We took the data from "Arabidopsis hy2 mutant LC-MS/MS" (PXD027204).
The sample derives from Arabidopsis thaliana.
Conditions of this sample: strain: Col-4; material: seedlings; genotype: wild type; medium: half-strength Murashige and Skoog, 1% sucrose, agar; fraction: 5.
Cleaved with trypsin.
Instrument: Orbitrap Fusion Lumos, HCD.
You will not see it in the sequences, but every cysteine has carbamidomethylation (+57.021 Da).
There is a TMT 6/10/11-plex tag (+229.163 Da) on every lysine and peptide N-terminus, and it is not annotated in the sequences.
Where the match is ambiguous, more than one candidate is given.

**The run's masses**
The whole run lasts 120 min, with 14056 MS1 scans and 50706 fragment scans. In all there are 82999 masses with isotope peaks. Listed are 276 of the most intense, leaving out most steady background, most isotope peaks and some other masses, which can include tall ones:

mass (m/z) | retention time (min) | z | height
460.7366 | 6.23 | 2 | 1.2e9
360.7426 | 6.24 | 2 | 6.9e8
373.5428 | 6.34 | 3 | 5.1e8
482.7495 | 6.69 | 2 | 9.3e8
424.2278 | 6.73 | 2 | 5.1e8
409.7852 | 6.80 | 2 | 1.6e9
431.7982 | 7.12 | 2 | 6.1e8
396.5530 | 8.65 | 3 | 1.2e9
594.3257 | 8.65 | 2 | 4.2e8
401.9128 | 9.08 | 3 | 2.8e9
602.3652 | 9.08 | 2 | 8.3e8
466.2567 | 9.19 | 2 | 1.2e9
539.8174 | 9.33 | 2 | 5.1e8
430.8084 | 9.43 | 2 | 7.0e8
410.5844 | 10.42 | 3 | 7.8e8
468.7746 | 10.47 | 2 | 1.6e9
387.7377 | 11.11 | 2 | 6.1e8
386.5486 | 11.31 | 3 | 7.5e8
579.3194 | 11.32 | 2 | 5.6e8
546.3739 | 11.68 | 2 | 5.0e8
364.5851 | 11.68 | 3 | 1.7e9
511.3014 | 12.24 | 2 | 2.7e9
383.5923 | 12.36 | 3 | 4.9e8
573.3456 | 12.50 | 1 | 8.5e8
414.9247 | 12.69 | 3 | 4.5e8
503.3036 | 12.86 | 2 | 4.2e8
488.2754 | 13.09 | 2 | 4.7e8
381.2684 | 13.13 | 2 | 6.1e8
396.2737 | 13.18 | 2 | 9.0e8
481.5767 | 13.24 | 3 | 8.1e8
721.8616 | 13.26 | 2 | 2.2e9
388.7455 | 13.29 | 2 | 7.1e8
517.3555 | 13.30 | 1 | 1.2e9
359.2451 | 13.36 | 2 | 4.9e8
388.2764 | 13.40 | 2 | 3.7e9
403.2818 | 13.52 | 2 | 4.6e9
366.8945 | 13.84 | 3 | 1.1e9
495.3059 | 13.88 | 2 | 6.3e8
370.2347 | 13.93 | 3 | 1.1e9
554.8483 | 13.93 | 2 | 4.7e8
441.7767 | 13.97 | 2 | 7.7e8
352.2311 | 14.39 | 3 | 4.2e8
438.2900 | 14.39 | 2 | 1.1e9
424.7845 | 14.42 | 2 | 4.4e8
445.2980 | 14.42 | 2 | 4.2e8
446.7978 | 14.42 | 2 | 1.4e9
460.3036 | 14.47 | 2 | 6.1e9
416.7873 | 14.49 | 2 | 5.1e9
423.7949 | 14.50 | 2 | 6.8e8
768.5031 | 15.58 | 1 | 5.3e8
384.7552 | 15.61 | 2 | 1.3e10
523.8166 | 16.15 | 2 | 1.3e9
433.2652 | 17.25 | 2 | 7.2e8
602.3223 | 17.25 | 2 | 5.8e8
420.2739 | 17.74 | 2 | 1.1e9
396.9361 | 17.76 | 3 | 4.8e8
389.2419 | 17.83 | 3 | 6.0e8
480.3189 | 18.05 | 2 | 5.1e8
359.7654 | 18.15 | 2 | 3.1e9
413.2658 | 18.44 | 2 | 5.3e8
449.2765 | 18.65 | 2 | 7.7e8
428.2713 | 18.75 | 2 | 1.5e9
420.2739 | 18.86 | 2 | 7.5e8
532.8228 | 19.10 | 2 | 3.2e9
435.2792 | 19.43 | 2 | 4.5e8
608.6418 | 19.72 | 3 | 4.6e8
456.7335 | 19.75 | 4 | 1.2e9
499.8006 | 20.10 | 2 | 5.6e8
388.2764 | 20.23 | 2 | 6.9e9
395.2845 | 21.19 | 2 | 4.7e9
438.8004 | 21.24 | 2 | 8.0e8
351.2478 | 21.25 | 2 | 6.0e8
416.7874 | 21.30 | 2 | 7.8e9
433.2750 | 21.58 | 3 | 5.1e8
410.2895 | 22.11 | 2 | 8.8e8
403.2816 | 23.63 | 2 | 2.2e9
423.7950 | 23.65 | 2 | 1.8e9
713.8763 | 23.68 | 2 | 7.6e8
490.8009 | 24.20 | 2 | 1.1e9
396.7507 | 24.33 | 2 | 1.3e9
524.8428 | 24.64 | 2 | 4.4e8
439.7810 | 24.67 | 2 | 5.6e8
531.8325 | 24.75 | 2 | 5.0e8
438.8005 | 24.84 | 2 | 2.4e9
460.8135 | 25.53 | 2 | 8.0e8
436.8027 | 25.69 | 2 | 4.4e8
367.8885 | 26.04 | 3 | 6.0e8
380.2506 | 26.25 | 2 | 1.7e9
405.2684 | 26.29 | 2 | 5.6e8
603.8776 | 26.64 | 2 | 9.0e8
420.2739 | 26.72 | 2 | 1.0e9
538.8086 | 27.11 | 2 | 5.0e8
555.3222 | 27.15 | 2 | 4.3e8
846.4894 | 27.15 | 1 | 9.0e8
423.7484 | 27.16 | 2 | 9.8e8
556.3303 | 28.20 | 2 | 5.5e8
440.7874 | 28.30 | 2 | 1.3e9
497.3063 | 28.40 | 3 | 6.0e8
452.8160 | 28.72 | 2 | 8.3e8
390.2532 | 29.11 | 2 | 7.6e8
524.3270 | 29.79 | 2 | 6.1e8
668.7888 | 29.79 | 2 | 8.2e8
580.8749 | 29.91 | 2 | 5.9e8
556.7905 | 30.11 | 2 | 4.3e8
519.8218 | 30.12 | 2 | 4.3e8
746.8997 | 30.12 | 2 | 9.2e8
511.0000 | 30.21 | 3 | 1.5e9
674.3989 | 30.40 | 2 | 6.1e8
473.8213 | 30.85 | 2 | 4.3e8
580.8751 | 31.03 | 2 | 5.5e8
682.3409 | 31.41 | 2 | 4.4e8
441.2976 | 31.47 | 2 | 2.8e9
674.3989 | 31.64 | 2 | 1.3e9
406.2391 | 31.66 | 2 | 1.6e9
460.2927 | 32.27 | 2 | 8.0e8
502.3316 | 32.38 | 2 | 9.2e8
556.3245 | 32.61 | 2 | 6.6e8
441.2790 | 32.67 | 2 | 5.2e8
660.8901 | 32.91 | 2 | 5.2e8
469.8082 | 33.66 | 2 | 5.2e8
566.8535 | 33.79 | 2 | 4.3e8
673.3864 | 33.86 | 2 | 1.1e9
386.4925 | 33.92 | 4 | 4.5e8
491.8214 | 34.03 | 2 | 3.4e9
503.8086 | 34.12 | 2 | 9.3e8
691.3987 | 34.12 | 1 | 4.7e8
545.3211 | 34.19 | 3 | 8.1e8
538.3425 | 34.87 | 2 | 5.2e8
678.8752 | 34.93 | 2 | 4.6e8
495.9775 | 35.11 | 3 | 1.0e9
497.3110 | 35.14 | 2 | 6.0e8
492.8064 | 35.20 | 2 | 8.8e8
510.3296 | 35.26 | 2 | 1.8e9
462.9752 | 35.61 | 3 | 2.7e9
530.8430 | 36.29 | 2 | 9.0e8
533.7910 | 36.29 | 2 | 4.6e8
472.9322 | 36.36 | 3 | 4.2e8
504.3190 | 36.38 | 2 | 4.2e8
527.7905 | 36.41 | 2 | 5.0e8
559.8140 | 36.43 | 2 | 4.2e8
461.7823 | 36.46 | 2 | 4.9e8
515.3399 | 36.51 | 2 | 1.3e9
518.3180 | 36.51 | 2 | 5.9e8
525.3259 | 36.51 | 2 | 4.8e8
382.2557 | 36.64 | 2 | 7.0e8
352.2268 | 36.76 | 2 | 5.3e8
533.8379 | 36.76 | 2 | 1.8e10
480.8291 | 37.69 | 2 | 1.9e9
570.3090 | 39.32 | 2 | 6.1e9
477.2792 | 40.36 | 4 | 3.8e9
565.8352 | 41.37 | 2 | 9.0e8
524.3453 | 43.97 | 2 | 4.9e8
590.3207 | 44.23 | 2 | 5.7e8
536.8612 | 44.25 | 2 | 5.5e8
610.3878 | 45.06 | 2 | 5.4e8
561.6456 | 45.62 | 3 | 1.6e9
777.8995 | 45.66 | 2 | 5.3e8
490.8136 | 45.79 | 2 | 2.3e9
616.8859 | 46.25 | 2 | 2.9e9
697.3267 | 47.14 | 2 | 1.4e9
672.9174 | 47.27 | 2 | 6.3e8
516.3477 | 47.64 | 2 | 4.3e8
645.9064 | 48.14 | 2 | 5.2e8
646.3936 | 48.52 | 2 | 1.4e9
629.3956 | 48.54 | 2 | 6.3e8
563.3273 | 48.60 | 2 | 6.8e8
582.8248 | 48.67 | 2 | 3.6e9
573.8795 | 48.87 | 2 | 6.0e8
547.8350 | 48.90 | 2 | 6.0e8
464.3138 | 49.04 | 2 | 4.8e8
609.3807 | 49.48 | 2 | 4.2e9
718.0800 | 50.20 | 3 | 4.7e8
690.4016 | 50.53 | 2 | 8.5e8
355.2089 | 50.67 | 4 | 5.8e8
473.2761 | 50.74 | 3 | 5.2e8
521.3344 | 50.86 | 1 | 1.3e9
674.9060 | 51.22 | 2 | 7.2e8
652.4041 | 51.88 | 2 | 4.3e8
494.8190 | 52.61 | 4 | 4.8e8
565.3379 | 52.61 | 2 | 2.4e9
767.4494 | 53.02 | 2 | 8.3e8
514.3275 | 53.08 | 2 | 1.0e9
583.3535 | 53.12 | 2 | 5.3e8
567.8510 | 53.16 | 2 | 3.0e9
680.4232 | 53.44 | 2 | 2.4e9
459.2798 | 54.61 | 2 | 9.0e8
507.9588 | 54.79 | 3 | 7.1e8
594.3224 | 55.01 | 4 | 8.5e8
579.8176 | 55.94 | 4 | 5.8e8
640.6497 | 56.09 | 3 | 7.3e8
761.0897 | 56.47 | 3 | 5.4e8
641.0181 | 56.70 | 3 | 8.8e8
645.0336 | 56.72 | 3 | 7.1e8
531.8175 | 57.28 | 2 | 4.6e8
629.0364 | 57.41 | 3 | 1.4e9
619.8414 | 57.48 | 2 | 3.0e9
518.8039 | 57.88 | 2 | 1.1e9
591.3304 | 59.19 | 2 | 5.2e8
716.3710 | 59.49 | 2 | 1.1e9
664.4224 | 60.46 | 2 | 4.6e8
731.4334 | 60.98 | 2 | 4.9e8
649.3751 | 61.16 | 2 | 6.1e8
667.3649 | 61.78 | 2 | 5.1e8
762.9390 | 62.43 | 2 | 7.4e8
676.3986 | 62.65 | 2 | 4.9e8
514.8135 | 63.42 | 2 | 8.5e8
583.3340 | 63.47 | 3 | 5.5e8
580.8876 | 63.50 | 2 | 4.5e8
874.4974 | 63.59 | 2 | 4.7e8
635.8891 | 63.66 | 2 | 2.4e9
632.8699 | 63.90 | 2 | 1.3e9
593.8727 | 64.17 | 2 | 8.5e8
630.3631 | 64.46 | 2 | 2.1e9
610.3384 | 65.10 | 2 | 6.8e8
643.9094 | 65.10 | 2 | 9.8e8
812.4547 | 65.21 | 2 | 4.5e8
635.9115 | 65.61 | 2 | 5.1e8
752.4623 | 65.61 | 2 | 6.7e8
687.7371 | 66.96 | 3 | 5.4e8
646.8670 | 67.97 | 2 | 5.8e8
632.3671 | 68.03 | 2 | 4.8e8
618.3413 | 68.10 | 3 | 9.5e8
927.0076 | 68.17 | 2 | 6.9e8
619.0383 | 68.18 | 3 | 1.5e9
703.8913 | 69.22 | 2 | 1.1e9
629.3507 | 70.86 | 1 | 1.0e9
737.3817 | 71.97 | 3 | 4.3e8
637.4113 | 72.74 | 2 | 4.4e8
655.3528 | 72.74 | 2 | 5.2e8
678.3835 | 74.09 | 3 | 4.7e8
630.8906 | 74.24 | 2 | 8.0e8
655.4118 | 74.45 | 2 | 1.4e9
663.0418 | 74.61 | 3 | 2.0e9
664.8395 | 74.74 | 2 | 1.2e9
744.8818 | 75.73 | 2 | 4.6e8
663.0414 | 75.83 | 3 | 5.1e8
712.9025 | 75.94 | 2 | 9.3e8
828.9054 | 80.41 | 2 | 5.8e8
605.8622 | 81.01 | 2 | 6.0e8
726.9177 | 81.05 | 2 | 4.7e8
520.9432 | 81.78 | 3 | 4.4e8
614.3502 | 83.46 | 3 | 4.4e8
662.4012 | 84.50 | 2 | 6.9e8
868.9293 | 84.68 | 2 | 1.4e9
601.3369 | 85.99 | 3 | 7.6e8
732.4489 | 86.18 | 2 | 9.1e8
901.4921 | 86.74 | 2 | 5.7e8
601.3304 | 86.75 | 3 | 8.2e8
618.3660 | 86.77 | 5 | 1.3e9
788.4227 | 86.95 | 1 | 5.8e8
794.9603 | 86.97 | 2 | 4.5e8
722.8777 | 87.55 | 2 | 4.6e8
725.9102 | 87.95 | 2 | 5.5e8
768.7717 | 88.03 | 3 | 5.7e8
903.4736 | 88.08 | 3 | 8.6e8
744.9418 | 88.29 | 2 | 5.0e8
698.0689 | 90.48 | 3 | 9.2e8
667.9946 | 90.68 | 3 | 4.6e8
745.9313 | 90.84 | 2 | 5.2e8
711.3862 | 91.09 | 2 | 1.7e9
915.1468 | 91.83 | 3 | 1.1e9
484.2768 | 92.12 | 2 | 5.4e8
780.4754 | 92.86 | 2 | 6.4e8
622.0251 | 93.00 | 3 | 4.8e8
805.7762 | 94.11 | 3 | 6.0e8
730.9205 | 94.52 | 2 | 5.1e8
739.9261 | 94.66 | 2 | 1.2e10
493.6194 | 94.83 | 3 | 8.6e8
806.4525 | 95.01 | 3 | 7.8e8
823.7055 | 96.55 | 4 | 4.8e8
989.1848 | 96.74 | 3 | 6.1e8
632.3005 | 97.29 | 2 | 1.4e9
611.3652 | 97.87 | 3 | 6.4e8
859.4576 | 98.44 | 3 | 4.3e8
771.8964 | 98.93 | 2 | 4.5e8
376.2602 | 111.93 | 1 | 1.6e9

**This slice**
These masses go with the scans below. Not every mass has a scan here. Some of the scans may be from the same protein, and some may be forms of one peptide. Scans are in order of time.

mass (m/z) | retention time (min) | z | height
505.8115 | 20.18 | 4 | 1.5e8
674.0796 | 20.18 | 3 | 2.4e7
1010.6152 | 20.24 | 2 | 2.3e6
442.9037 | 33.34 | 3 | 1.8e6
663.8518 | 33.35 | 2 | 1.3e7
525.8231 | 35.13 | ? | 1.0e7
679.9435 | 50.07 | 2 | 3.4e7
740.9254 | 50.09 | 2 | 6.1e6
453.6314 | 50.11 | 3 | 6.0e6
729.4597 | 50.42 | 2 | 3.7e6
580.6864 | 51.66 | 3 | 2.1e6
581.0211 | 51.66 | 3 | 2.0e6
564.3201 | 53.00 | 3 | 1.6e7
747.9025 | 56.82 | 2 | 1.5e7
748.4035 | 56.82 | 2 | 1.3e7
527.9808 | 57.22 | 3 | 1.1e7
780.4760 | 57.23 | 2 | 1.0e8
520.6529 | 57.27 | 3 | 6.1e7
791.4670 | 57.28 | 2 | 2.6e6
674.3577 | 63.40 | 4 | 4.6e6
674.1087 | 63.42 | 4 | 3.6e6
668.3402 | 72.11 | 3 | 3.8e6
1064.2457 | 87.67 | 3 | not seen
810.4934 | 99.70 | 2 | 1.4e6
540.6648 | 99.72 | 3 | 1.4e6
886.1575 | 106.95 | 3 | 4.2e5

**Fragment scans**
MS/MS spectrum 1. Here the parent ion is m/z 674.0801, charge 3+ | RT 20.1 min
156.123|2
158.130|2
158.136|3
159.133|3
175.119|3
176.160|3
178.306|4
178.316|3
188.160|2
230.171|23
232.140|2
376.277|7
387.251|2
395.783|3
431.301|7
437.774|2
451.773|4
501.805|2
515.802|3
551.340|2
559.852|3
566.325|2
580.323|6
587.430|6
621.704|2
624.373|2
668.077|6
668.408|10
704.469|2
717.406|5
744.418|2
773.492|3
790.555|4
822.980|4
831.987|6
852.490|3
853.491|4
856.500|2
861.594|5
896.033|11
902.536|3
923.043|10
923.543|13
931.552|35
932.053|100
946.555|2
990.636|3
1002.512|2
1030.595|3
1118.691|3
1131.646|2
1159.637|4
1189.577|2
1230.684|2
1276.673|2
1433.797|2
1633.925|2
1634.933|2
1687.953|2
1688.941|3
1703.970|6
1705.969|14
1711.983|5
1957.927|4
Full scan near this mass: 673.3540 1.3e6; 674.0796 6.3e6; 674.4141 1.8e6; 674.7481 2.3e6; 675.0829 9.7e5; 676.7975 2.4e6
Fragment annotation:
230.171: tag ion
668.408: prec-NH3^3
431.301: y4^2
376.277: y1
580.323: b6^2
587.430: b1
668.077: prec-H2O^3
861.594: y4
717.406: y9^2
1159.637: b6
790.555: y3
822.980: b9^2
451.773: b4^2
515.802: b5^2
559.852: y6^2
773.492: b3
990.636: y5
1030.595: b5
395.783: y3^2
902.536: b4
1118.691: y6
387.251: b3^2
624.373: y7^2
1433.797: y9
1230.684: b7
551.340: y6-NH3^2
1131.646: a6
Top hit: KGEEQEAGKK, firm, 99%

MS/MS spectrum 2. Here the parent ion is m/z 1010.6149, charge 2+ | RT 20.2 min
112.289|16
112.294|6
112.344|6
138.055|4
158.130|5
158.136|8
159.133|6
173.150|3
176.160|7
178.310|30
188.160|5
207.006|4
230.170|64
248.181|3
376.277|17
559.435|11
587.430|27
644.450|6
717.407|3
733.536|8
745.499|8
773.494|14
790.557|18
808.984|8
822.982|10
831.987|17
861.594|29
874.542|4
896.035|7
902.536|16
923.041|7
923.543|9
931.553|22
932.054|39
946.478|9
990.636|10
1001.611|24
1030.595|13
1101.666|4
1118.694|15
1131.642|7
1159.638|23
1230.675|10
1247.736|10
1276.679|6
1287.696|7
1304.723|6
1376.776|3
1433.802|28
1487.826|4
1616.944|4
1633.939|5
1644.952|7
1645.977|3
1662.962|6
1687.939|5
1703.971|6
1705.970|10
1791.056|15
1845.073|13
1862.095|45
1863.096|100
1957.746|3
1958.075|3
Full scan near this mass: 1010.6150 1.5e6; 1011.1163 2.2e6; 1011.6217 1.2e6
Same neutral mass as scan 1, at another charge and at about the same time. Shared peaks include scan 1's b9^2, y1, y3, y4, y5, y6, y9 and y9^2.
Fragment annotation:
230.170: tag ion
861.594: y4
1433.802: y9
587.430: b1
1001.611: prec-H2O^2
1159.638: b6
790.557: y3
376.277: y1
902.536: b4
1118.694: y6
773.494: b3
1030.595: b5
559.435: a1
1230.675: b7
1247.736: y7
822.982: b9^2
990.636: y5
745.499: a3
733.536: y2
1287.696: b8
1131.642: a6
1644.952: b9
644.450: b2
1101.666: y6-NH3
874.542: a4
717.407: y9^2
1376.776: y8
Top hit: KGEEQEAGKK, firm, 99%

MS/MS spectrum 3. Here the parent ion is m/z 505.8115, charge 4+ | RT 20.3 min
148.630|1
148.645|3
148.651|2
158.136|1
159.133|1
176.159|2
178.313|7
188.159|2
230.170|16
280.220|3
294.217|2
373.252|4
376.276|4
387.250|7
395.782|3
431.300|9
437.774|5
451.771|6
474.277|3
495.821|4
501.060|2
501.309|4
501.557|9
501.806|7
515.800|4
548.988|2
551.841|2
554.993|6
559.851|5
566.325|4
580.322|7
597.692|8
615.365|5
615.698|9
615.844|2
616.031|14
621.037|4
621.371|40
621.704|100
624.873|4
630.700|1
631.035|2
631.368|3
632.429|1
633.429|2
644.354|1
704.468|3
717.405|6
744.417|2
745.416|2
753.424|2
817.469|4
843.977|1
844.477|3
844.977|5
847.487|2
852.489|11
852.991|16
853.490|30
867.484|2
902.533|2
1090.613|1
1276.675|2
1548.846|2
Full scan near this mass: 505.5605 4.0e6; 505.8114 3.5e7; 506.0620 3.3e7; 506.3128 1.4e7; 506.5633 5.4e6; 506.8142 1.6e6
The same neutral mass as scan 1, at another charge and at about the same time. Recurring here: that scan's b4^2, b5^2, b6^2, y1, y3^2, y4^2, y6^2 and y9^2.
Fragment annotation:
230.170: tag ion
501.557: prec-NH3^4
431.300: y4^2
501.806: prec-NH3^4 iso1
387.250: b3^2
580.322: b6^2
451.771: b4^2
717.405: y9^2
559.851: y6^2
615.365: y7-H2O^2
501.309: prec-H2O^4
515.800: b5^2
495.821: y5^2
376.276: y1
395.782: y3^2
615.844: b7^2
548.988: b9^3
902.533: b4
294.217: b1^2
644.354: b8^2
Top hit: KGEEQEAGKK, firm, 99%

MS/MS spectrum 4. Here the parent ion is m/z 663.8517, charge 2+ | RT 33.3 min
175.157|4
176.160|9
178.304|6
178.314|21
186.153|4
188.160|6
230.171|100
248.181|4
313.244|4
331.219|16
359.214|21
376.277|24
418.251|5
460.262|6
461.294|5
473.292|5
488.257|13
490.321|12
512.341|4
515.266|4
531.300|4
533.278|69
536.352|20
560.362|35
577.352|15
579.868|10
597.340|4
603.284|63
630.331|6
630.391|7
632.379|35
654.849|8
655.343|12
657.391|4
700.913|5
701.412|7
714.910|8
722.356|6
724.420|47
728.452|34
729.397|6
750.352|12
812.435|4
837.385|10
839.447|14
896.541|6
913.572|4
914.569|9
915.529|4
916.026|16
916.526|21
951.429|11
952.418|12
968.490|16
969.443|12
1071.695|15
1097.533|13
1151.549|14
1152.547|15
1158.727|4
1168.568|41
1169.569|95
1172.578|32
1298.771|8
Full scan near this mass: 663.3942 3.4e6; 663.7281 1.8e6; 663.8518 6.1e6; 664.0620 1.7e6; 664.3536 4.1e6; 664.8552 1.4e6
Fragment annotation:
230.171: tag ion
603.284: b3
724.420: y4
376.277: y1
359.214: b1
331.219: a1
968.490: y6
577.352: y3
839.447: y5
488.257: b2
750.352: b4
655.343: prec-NH3^2
490.321: y2
951.429: b6
837.385: b5
654.849: prec-H2O^2
722.356: a4
460.262: a2
473.292: y2-NH3
Top hit: EEDFSNK, firm, 99%
Likely interfering peptide: TSDPVTSPGKPSK (3+), giving b2 418.251, b3 533.278, y3 560.362, b4 630.331, b5 729.397, y6 1071.695, y7 1158.727

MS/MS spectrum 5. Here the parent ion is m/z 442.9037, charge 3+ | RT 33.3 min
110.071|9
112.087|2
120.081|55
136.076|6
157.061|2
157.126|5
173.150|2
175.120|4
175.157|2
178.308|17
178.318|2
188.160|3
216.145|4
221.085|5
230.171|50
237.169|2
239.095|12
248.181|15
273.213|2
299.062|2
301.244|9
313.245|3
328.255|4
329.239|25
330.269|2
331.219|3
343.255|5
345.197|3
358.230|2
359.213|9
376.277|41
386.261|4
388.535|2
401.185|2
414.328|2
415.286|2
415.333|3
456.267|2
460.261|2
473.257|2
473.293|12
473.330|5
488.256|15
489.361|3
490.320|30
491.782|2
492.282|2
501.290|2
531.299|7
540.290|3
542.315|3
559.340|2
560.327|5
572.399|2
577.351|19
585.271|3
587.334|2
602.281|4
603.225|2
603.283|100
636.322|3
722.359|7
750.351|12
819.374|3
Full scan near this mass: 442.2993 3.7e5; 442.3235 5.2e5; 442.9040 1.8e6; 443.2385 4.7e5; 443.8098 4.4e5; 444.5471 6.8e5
The same neutral mass as scan 4, at another charge and at about the same time. The peaks in common include that scan's b1, b2, b3, b4, y1, y2 and y3.
Fragment annotation:
603.283: b3
120.081: immonium F
230.171: tag ion
376.277: y1
490.320: y2
577.351: y3
488.256: b2
750.351: b4
473.293: y2-NH3
359.213: b1
722.359: a4
560.327: y3-NH3
819.374: b5-H2O
585.271: b3-H2O
331.219: a1
559.340: y3-H2O
460.261: a2
Top hit: EEDFSNK, firm, 98%

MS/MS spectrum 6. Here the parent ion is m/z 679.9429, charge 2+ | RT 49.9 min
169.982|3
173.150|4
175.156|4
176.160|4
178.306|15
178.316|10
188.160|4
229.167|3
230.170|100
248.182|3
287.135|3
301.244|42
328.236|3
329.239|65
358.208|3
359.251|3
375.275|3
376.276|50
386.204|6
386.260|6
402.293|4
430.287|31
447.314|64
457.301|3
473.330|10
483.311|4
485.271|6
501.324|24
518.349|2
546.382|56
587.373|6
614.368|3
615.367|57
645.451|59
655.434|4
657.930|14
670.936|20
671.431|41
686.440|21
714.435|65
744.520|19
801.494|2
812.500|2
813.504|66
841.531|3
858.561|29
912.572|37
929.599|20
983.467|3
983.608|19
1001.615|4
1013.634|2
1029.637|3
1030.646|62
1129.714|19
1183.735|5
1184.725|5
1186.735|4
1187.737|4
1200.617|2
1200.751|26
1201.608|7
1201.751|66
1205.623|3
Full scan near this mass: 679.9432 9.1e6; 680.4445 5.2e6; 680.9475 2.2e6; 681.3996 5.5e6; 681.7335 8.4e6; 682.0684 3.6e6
Fragment annotation:
230.170: tag ion
813.504: b6
714.435: b5
329.239: b1
447.314: y2
1030.646: y8
645.451: y4
615.367: b4
546.382: y3
376.276: y1
301.244: a1
671.431: prec-NH3^2
912.572: b7
430.287: b2
858.561: y6
501.324: b3
686.440: a5
670.936: prec-H2O^2
929.599: y7
744.520: y5
983.608: b8
473.330: a3
386.204: int(TANV)
587.373: a4
402.293: a2
483.311: b3-H2O
287.135: int(TAN)
841.531: y6-NH3
359.251: y1-NH3
Top hit: VTANVVVAK, firm, 99%

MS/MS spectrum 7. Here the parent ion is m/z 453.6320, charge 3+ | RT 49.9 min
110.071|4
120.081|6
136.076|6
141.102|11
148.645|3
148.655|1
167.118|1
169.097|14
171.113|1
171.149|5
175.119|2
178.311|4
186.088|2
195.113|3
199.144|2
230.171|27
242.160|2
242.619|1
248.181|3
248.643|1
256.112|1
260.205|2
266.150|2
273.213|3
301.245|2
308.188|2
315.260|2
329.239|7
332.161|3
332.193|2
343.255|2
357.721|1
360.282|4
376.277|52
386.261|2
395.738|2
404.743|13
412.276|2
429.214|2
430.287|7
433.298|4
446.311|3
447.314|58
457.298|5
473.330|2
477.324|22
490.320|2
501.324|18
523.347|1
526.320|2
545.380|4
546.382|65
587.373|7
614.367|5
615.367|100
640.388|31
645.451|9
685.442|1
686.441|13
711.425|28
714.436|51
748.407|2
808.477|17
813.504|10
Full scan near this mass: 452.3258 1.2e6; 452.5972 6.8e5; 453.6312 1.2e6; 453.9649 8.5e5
Same neutral mass as scan 6, in a different charge state and at about the same time. The peaks in common include scan 6's b3, b4, b5, b6, y1, y2, y3 and y4.
Fragment annotation:
615.367: b4
546.382: y3
447.314: y2
376.277: y1
714.436: b5
230.171: tag ion
501.324: b3
686.441: a5
813.504: b6
645.451: y4
587.373: a4
430.287: b2
329.239: b1
171.149: int(VV-CO)
412.276: b2-H2O
301.245: a1
473.330: a3
186.088: int(AN)
199.144: int(VV)
171.113: int(VA)
Top hit: VTANVVVAK, firm, 99%

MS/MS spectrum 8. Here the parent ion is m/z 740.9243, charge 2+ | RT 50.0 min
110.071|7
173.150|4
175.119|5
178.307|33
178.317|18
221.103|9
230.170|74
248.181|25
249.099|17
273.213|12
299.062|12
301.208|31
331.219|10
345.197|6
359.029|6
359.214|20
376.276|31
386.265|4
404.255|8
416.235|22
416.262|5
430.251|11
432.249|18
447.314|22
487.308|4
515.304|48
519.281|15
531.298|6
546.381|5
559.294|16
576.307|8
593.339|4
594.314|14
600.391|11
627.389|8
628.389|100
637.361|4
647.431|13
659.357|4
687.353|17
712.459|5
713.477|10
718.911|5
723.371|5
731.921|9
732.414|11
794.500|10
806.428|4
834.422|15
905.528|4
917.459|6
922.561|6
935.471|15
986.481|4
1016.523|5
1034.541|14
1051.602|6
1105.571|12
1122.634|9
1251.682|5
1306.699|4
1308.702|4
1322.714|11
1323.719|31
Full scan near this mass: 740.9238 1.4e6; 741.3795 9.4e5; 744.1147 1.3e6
Fragment annotation:
230.170: tag ion
376.276: y1
447.314: y2
359.214: b1
687.353: b4
559.294: b3
935.471: b6
834.422: b5
1034.541: b7
647.431: y4
1105.571: b8
732.414: prec-NH3^2
430.251: b2
794.500: y5
331.219: a1
731.921: prec-H2O^2
1122.634: y8
922.561: y6
917.459: b6-H2O
1051.602: y7
531.298: a3
546.381: y3
1016.523: b7-H2O
905.528: y6-NH3
806.428: a5
659.357: a4
Top hit: EAEQFTVAK, firm, 99%

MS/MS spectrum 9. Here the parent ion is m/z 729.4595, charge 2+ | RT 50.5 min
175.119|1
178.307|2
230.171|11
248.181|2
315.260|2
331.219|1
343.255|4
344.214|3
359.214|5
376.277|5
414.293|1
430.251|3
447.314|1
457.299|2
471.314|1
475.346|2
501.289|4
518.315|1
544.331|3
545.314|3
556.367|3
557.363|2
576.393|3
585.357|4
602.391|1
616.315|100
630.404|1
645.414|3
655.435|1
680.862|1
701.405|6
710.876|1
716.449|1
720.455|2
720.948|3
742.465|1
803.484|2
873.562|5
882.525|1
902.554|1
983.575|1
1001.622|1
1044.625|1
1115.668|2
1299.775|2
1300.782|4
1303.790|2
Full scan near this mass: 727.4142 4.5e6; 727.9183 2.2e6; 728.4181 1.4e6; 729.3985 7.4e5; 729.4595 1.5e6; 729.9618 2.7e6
Fragment annotation:
230.171: tag ion
376.277: y1
873.562: y6
585.357: b4
343.255: b1
720.948: prec-NH3^2
576.393: y3
557.363: a4
1115.668: y9
475.346: y2
315.260: a1
720.455: prec-H2O^2
471.314: b3
414.293: b2
1044.625: y8
882.525: b7
983.575: b8
Top hit: LAGNPTVTVK, firm, 99%

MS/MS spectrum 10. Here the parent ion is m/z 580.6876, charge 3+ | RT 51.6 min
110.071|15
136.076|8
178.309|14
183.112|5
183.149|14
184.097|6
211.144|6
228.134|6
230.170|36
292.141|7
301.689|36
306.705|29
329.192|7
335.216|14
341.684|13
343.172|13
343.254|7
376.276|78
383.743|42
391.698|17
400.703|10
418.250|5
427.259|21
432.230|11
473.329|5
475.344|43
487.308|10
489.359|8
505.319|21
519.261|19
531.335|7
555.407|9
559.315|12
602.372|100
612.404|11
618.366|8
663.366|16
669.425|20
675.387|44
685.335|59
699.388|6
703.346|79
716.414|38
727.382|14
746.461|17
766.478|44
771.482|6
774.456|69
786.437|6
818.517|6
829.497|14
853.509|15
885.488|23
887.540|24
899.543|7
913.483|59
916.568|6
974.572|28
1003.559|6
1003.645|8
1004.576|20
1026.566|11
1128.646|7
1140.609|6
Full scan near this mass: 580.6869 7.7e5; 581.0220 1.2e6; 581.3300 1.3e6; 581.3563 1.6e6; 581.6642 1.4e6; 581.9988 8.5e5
Fragment annotation:
376.276: y1
774.456: b6
675.387: b5
766.478: y5
475.344: y2
383.743: y5^2
230.170: tag ion
306.705: y3^2
974.572: b8
887.540: b7
427.259: y6^2
669.425: y4
746.461: a6
853.509: y6
110.071: immonium H
335.216: y4^2
612.404: y3
618.366: b4
531.335: b3
1128.646: b10
292.141: int(PGH)
418.250: b2
Top hit: STISGVISPGHVK, firm, 99%
Likely interfering peptide: SDSPSPILNPEK (3+), giving b2 432.230, y2 505.319, b3 519.261, y3 602.372, b5 703.346, y4 716.414, y5 829.497, b7 913.483, b8 1026.566, b9 1140.609

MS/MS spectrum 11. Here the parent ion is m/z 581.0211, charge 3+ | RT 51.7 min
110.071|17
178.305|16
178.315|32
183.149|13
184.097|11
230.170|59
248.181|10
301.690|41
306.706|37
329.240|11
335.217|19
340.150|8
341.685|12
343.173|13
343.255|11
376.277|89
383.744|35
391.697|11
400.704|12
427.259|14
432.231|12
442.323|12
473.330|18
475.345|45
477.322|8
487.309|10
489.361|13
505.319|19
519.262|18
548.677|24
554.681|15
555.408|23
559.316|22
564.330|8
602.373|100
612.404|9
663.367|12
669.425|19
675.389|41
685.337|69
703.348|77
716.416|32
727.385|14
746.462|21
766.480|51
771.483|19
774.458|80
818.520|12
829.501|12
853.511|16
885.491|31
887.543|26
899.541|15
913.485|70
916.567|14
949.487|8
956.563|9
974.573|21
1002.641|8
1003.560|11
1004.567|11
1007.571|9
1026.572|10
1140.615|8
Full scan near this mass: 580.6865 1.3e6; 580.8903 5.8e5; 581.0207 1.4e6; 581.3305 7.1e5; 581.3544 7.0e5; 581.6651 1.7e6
Fragment annotation:
376.277: y1
774.458: b6
230.170: tag ion
766.480: y5
475.345: y2
675.389: b5
306.706: y3^2
383.744: y5^2
887.543: b7
746.462: a6
974.573: b8
669.425: y4
335.217: y4^2
110.071: immonium H
853.511: y6
427.259: y6^2
612.404: y3
956.563: b8-H2O
Top hit: STISGVISPGHVK as its M+1 isotope, firm, 99%

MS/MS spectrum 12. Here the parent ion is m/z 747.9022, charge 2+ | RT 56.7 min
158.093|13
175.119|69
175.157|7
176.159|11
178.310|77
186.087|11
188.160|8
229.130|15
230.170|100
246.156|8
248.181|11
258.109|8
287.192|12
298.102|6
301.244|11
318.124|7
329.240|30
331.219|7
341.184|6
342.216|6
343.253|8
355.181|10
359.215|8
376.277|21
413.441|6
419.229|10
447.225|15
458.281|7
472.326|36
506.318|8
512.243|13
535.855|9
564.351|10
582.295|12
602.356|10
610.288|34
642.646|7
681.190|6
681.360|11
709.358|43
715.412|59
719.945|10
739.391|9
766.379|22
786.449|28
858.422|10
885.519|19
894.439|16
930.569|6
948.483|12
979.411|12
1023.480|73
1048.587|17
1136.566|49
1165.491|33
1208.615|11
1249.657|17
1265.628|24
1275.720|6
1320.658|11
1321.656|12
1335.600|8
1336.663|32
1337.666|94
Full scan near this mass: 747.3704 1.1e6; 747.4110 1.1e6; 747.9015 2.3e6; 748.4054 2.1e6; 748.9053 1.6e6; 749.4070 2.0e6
Fragment annotation:
230.170: tag ion
1023.480: b7
175.119: y1
1136.566: b8
709.358: b4
472.326: y4
610.288: b3
786.449: y7
766.379: b5
885.519: y8
1249.657: b9
1048.587: y9
894.439: b6
229.130: y2-NH3
447.225: b2
158.093: y1-NH3
287.192: b1
582.295: a3
186.087: int(GQ)
1208.615: y10
681.360: a4
419.229: a2
739.391: prec-NH3^2
246.156: y2
258.109: int(QE)
342.216: y3-NH3
Top hit: GCYVGQELIAR, firm, 99%

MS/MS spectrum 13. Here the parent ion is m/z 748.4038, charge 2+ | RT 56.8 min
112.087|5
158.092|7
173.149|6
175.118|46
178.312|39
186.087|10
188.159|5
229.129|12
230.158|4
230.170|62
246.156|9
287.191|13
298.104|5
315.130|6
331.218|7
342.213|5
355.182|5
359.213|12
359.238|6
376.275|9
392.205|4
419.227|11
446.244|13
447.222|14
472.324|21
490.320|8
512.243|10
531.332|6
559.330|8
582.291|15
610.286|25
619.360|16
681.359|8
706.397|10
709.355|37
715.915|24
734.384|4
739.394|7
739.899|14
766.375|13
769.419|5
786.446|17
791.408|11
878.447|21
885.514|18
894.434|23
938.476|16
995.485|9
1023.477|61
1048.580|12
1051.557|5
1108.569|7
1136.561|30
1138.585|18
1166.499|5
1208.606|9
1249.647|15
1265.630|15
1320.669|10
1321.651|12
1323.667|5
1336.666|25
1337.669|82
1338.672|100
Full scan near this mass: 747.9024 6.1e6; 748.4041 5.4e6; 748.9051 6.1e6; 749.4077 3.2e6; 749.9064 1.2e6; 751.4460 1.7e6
Fragment annotation:
230.170: tag ion
1023.477: b7
175.118: y1
709.355: b4
1136.561: b8
610.286: b3
894.434: b6
472.324: y4
885.514: y8
786.446: y7
1249.647: b9
582.291: a3
447.222: b2
739.899: prec-NH3^2 iso1
287.191: b1
766.375: b5
1048.580: y9
229.129: y2-NH3
419.227: a2
186.087: int(GQ)
1320.669: b10
246.156: y2
1208.606: y10
995.485: a7
681.359: a4
158.092: y1-NH3
739.394: prec-NH3^2
1108.569: a8
359.238: y3
315.130: int(GQE)
342.213: y3-NH3
112.087: immonium R-NH3
769.419: y7-NH3
Top hit: GCYVGQELIAR as its M+1 isotope, firm, 99%

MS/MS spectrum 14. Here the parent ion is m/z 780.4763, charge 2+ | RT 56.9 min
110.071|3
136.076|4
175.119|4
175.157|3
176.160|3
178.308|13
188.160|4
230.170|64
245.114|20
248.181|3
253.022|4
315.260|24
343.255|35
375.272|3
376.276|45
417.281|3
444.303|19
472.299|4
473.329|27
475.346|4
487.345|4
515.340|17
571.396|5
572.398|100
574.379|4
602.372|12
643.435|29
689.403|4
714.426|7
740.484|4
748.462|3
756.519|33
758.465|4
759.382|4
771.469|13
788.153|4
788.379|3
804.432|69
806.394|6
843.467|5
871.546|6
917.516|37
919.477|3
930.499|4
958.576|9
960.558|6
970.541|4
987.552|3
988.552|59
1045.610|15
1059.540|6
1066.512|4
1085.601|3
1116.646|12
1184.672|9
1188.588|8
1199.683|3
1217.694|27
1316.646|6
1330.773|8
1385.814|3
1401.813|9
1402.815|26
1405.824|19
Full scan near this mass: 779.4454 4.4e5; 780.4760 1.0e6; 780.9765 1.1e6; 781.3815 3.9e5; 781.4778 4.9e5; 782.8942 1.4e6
Fragment annotation:
572.398: y3
804.432: b6
230.170: tag ion
988.552: b8
376.276: y1
917.516: b7
343.255: b1
756.519: y5
643.435: y4
1217.694: y10
315.260: a1
444.303: b2
515.340: b3
1045.610: y8
771.469: prec-H2O^2
1116.646: y9
602.372: b4
958.576: y7
1184.672: b10
871.546: y6
960.558: a8
475.346: y2
689.403: b5
487.345: a3
970.541: b8-H2O
574.379: a4
1199.683: y10-H2O
1085.601: b9
Top hit: ITASSDLAPVK, firm, 99%

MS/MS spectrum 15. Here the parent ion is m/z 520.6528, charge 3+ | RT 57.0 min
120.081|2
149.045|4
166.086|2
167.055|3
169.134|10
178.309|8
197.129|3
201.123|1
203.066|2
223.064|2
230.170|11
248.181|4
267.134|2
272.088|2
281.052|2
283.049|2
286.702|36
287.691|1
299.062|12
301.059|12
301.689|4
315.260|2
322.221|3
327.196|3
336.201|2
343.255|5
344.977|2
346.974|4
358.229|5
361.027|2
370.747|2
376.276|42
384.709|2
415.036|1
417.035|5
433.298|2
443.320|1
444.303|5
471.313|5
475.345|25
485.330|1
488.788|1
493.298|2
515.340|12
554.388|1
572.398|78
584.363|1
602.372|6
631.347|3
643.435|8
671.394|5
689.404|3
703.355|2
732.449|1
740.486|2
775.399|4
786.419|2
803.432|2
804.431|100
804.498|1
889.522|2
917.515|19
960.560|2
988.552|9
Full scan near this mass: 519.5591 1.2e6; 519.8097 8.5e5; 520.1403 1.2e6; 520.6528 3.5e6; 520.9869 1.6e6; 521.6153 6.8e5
Same neutral mass as scan 14, in a different charge state and at about the same time. Recurring here: scan 14's b5, b6, b7, b8, y1, y2, y3 and y4.
Fragment annotation:
804.431: b6
572.398: y3
376.276: y1
286.702: y3^2
475.345: y2
917.515: b7
515.340: b3
230.170: tag ion
169.134: int(PV-CO)
988.552: b8
643.435: y4
602.372: b4
444.303: b2
343.255: b1
671.394: b5-H2O
689.404: b5
197.129: int(PV)
322.221: y4^2
786.419: b6-H2O
889.522: a7
315.260: a1
203.066: int(SD)
960.560: a8
584.363: b4-H2O
554.388: y3-H2O
Top hit: ITASSDLAPVK, firm, 99%

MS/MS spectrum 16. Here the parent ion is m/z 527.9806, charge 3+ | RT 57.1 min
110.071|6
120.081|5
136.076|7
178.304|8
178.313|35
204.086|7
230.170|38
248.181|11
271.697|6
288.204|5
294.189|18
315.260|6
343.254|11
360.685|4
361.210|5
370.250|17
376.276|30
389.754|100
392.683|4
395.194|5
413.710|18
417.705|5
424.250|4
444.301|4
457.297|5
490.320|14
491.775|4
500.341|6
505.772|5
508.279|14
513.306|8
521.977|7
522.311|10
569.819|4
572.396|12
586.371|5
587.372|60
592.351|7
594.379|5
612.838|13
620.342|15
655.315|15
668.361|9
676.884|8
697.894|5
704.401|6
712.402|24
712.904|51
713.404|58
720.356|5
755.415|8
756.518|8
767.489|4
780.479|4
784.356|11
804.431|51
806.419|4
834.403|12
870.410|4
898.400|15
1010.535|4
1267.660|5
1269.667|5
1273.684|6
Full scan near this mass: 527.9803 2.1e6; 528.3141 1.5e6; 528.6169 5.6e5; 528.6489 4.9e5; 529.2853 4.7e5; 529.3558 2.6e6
Fragment annotation:
230.170: tag ion
376.276: y1
370.250: y5-NH3^2
620.342: y10^2
572.396: y3
343.254: b1
522.311: prec-H2O^3 iso1
756.518: y5
521.977: prec-H2O^3
315.260: a1
1010.535: b8
569.819: y9^2
444.301: b2
Top hit: ITASSDLAPVK plus a sodium ion in place of a proton (+21.982 Da), site not determined, tentative, 40%

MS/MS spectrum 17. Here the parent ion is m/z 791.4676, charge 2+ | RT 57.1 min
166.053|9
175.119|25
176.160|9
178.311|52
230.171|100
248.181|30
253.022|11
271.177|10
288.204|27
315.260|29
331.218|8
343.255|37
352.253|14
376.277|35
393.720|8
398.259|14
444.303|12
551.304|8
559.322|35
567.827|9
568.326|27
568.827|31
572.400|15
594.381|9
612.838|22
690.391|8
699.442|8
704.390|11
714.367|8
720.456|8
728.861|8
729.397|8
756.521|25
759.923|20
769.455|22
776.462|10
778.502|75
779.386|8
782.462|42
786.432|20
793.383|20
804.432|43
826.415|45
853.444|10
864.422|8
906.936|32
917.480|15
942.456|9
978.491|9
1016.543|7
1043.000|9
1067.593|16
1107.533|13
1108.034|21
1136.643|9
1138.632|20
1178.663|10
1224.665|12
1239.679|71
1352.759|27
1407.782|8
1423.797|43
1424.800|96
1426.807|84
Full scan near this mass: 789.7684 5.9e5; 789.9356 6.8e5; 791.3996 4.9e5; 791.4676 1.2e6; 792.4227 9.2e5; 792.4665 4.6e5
Compared with scan 14, the neutral mass is about 21.98 Da heavier. Shared peaks include scan 14's b1, b2, y1, y3 and y5. Moved by the same mass: that scan's b6 to 826.415, y8 to 1067.593, y9 to 1138.632, y10 to 1239.679.
Fragment annotation:
230.171: tag ion
1239.679: y10
826.415: b6
782.462: prec-H2O^2
343.255: b1
376.277: y1
315.260: a1
756.521: y5
1138.632: y9
1067.593: y8
572.400: y3
444.303: b2
Top hit: ITASSDLAPVK plus a sodium ion in place of a proton (+21.982 Da), site not determined, good, 90%

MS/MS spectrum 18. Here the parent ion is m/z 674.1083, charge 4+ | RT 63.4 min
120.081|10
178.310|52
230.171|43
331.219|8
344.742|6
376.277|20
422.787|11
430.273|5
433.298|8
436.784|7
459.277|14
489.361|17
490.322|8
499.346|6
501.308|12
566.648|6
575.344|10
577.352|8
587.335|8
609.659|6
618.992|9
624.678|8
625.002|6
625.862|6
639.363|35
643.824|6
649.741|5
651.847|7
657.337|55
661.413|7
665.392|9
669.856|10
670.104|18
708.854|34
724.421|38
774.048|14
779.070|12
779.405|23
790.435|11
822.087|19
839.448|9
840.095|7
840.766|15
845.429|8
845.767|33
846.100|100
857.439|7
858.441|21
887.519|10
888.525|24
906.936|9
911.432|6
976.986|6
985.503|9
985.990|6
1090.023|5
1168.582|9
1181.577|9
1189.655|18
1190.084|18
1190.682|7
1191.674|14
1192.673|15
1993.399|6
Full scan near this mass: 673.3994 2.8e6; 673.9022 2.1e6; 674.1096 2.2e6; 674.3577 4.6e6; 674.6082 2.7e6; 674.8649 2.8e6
Compared with scan 5, the neutral mass is about 1366.71 Da heavier. Recurring here: that scan's y1, y2 and y3.
Fragment annotation:
657.337: b12^3
230.171: tag ion
724.421: y4
639.363: b7^2
708.854: y9^2
779.405: y15^3 iso1
376.277: y1
670.104: prec-NH3^4 iso1
501.308: b5^2
779.070: y15^3
790.435: b9-NH3^2
669.856: prec-NH3^4
120.081: immonium F
985.503: b12^2
839.448: y5
618.992: b11^3
577.352: y3
490.322: y2
331.219: a1
436.784: b4^2
911.432: y12^2
976.986: b12-NH3^2
Top hit: EKGVEFEYREEDFSNK, firm, 99%

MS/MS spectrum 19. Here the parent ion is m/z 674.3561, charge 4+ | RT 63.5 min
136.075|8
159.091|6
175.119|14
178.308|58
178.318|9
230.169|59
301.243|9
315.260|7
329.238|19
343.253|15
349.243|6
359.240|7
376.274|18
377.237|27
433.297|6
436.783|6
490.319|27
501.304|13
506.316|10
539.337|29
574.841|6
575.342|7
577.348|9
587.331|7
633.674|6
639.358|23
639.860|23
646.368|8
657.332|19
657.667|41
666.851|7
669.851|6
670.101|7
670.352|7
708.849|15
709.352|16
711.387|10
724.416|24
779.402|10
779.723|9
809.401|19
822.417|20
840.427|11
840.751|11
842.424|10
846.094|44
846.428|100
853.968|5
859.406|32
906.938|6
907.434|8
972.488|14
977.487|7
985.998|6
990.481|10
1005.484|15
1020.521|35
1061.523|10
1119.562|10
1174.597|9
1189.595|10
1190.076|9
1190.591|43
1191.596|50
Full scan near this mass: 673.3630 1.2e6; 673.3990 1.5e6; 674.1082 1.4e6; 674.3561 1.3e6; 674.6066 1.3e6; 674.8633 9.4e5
Fragment annotation:
230.169: tag ion
657.667: b12^3 iso1
490.319: y2
724.416: y4
639.860: b7^2 iso1
639.358: b7^2
822.417: y5-NH3
657.332: b12^3
376.274: y1
709.352: y9^2 iso1
708.849: y9^2
501.304: b5^2
577.348: y3
136.075: immonium Y
575.342: b6^2 iso1
670.352: prec-NH3^4 iso2
670.101: prec-NH3^4 iso1
436.783: b4^2
669.851: prec-NH3^4
574.841: b6^2
Top hit: EKGVEFEYREEDFSNK as its M+1 isotope, firm, 99%

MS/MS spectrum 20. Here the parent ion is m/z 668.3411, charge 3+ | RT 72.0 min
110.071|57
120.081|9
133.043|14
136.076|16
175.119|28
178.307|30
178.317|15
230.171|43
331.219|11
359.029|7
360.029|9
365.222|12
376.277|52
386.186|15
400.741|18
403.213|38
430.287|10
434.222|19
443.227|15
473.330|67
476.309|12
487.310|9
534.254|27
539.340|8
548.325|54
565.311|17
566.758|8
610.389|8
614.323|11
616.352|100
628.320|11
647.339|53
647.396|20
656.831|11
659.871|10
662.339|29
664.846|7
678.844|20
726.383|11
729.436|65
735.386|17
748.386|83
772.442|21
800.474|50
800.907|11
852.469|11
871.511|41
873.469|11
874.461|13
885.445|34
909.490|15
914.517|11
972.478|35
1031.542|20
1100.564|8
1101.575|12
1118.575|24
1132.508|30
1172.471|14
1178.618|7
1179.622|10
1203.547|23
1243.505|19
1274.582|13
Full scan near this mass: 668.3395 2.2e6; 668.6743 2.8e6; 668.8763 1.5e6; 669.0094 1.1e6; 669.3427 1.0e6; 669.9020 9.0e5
Fragment annotation:
616.352: b4
748.386: y6
729.436: b5
110.071: immonium H
647.339: y5
800.474: b6
230.171: tag ion
871.511: b7
403.213: y3
972.478: y8
885.445: y7
1132.508: y9
662.339: prec-H2O^3
175.119: y1
534.254: y4
1118.575: b9
1203.547: y10
1031.542: b8
678.844: b11^2
434.222: y7-H2O^2
735.386: b12^2
386.186: y3-NH3
443.227: y7^2
133.043: immonium C(cam)
1274.582: y11
726.383: b12-H2O^2
628.320: b10^2
800.907: b13^2
331.219: b1
430.287: b2
487.310: b3
566.758: y9^2
1100.564: b9-H2O
Top hit: TVGEIAACSHTLMPMR, firm, 99%

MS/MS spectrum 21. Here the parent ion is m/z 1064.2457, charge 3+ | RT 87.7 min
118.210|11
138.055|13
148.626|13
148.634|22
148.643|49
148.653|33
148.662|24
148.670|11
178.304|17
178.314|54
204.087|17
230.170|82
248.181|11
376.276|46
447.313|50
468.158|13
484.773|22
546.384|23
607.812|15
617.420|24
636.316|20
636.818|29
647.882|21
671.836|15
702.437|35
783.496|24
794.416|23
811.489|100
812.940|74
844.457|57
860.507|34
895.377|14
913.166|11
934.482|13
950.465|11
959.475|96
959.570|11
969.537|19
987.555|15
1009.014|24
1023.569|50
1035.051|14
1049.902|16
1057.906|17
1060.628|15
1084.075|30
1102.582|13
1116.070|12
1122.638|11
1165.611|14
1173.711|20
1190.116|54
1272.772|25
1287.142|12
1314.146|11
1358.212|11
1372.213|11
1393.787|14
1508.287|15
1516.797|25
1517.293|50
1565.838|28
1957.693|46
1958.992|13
Fragment annotation:
230.170: tag ion
447.313: y2
376.276: y1
860.507: y6
617.420: y4
546.384: y3
1057.906: prec-H2O^3
1165.611: b18^2
1372.213: b22^2
Top hit: EAFKGTFISAGGFTREDGNEAVAK as its M+1 isotope, good, 90%

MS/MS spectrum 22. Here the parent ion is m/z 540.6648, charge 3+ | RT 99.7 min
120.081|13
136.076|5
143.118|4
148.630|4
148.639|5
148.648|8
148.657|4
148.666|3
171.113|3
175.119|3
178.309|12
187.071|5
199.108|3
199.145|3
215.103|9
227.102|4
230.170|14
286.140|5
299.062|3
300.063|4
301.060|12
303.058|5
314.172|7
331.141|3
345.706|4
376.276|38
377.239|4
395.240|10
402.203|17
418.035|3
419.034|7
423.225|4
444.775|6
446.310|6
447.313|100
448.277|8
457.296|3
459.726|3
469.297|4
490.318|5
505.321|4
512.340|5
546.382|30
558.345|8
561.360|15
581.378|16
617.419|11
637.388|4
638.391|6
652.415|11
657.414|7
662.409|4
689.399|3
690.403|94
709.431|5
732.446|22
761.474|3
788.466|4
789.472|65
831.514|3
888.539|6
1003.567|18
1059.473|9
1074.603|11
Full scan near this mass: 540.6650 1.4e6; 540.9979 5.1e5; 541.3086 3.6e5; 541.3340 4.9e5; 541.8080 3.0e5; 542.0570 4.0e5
Fragment annotation:
447.313: y2
690.403: b4
789.472: b5
376.276: y1
546.382: y3
732.446: y5
1003.567: b7
561.360: b3
230.170: tag ion
120.081: immonium F
617.419: y4
1074.603: b8
215.103: int(VD)
448.277: b2
314.172: int(ALE)
888.539: b6
187.071: int(DA)
286.140: int(VDA)
377.239: b1
662.409: a4
143.118: int(AV-CO)
171.113: int(AV)
199.145: int(VV)
831.514: y6
761.474: a5
Top hit: FALEVVDAVAK, firm, 99%

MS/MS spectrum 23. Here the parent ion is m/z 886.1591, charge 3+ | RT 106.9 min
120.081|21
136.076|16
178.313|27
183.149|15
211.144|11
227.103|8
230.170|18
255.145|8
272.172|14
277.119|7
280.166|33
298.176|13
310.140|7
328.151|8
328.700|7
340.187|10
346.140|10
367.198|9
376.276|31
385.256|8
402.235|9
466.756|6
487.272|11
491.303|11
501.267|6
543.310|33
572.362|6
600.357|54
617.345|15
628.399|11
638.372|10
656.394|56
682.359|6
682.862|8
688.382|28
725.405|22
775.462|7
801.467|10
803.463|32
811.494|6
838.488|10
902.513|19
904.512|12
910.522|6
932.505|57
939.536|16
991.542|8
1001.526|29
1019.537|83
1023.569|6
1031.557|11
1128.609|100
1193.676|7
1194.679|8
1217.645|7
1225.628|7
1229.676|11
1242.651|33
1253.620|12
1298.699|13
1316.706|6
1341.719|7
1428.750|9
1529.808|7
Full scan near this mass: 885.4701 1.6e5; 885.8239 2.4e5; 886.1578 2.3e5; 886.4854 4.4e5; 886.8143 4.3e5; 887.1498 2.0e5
Fragment annotation:
600.357: b4
376.276: y1
725.405: y4
120.081: immonium F
230.170: tag ion
939.536: b7
136.076: immonium Y
487.272: b3
491.303: y2
638.372: y3
340.187: int(PLE)
838.488: y5
1194.679: y9 iso1
1193.676: y9
572.362: a4
1023.569: y7
Top hit: GEAIPLEYNFVGLNAISFDK as its M+1 isotope, firm, 98%

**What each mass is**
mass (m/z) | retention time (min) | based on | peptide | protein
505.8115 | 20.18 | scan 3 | KGEEQEAGKK | GSTU20 (or a close relative)
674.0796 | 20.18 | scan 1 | KGEEQEAGKK | GSTU20 (or a close relative)
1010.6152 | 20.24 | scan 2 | KGEEQEAGKK | GSTU20 (or a close relative)
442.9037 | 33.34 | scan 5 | EEDFSNK | GSTU20
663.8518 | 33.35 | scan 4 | EEDFSNK | GSTU20
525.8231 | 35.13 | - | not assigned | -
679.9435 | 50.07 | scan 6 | VTANVVVAK | PME18
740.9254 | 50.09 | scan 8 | EAEQFTVAK | PME18
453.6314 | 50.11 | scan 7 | VTANVVVAK | PME18
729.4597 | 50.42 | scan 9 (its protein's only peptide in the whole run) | LAGNPTVTVK | Adenylyl cyclase (Q1JPP0) (rests on one peptide)
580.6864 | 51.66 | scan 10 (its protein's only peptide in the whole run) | STISGVISPGHVK | hypothetical protein (A0A178UWP9) (rests on one peptide)
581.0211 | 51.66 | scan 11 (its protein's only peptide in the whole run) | STISGVISPGHVK as its M+1 isotope | hypothetical protein (A0A178UWP9) (rests on one peptide)
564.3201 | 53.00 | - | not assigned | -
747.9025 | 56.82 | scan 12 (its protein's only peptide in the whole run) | GCYVGQELIAR | At4g12130 (rests on one peptide)
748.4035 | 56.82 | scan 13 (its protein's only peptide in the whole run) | GCYVGQELIAR as its M+1 isotope | At4g12130 (rests on one peptide)
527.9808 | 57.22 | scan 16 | ITASSDLAPVK + a sodium ion in place of a proton (+21.982 Da) (site open) (only a guess) | PME18, if the peptide is right
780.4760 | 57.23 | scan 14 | ITASSDLAPVK | PME18
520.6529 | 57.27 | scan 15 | ITASSDLAPVK | PME18
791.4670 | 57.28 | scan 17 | ITASSDLAPVK plus a sodium ion in place of a proton (+21.982 Da), site not determined | PME18
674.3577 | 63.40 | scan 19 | EKGVEFEYREEDFSNK as its M+1 isotope | GSTU20
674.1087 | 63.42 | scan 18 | EKGVEFEYREEDFSNK | GSTU20
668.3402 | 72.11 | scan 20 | TVGEIAACSHTLMPMR | OPR2
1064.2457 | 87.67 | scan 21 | EAFKGTFISAGGFTREDGNEAVAK as its M+1 isotope | OPR2
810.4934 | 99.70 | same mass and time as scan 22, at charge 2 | FALEVVDAVAK | OPR2
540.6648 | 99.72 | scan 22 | FALEVVDAVAK | OPR2
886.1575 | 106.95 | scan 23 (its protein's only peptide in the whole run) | GEAIPLEYNFVGLNAISFDK as its M+1 isotope | At4g12130 (rests on one peptide)

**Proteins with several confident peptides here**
- Scans 1, 2, 3, 4, 5, 18 and 19: 3 peptides of Glutathione S-transferase U20 (GSTU20, Q8L7C9). These scans cover residues 25-40 and 117-126 of its 217 residues. 1 of the peptides could also come from a close relative.
- Scans 6, 7, 8, 14, 15 and 17: 3 peptides of Pectinesterase/pectinesterase inhibitor 18 (PME18, Q1JPL7). These scans cover residues 243-251, 444-454 and 530-538 of its 557 residues. Scan 16 may belong here too.
- Scans 12, 13 and 23: 2 peptides of Putative transferase At4g12130, mitochondrial (At4g12130, Q8L733). These scans cover residues 260-290 of its 393 residues.
- Scans 20, 21 and 22: 3 peptides of 12-oxophytodienoate reductase 2 (OPR2, Q8GYB8). These scans cover residues 217-227 and 280-319 of its 374 residues.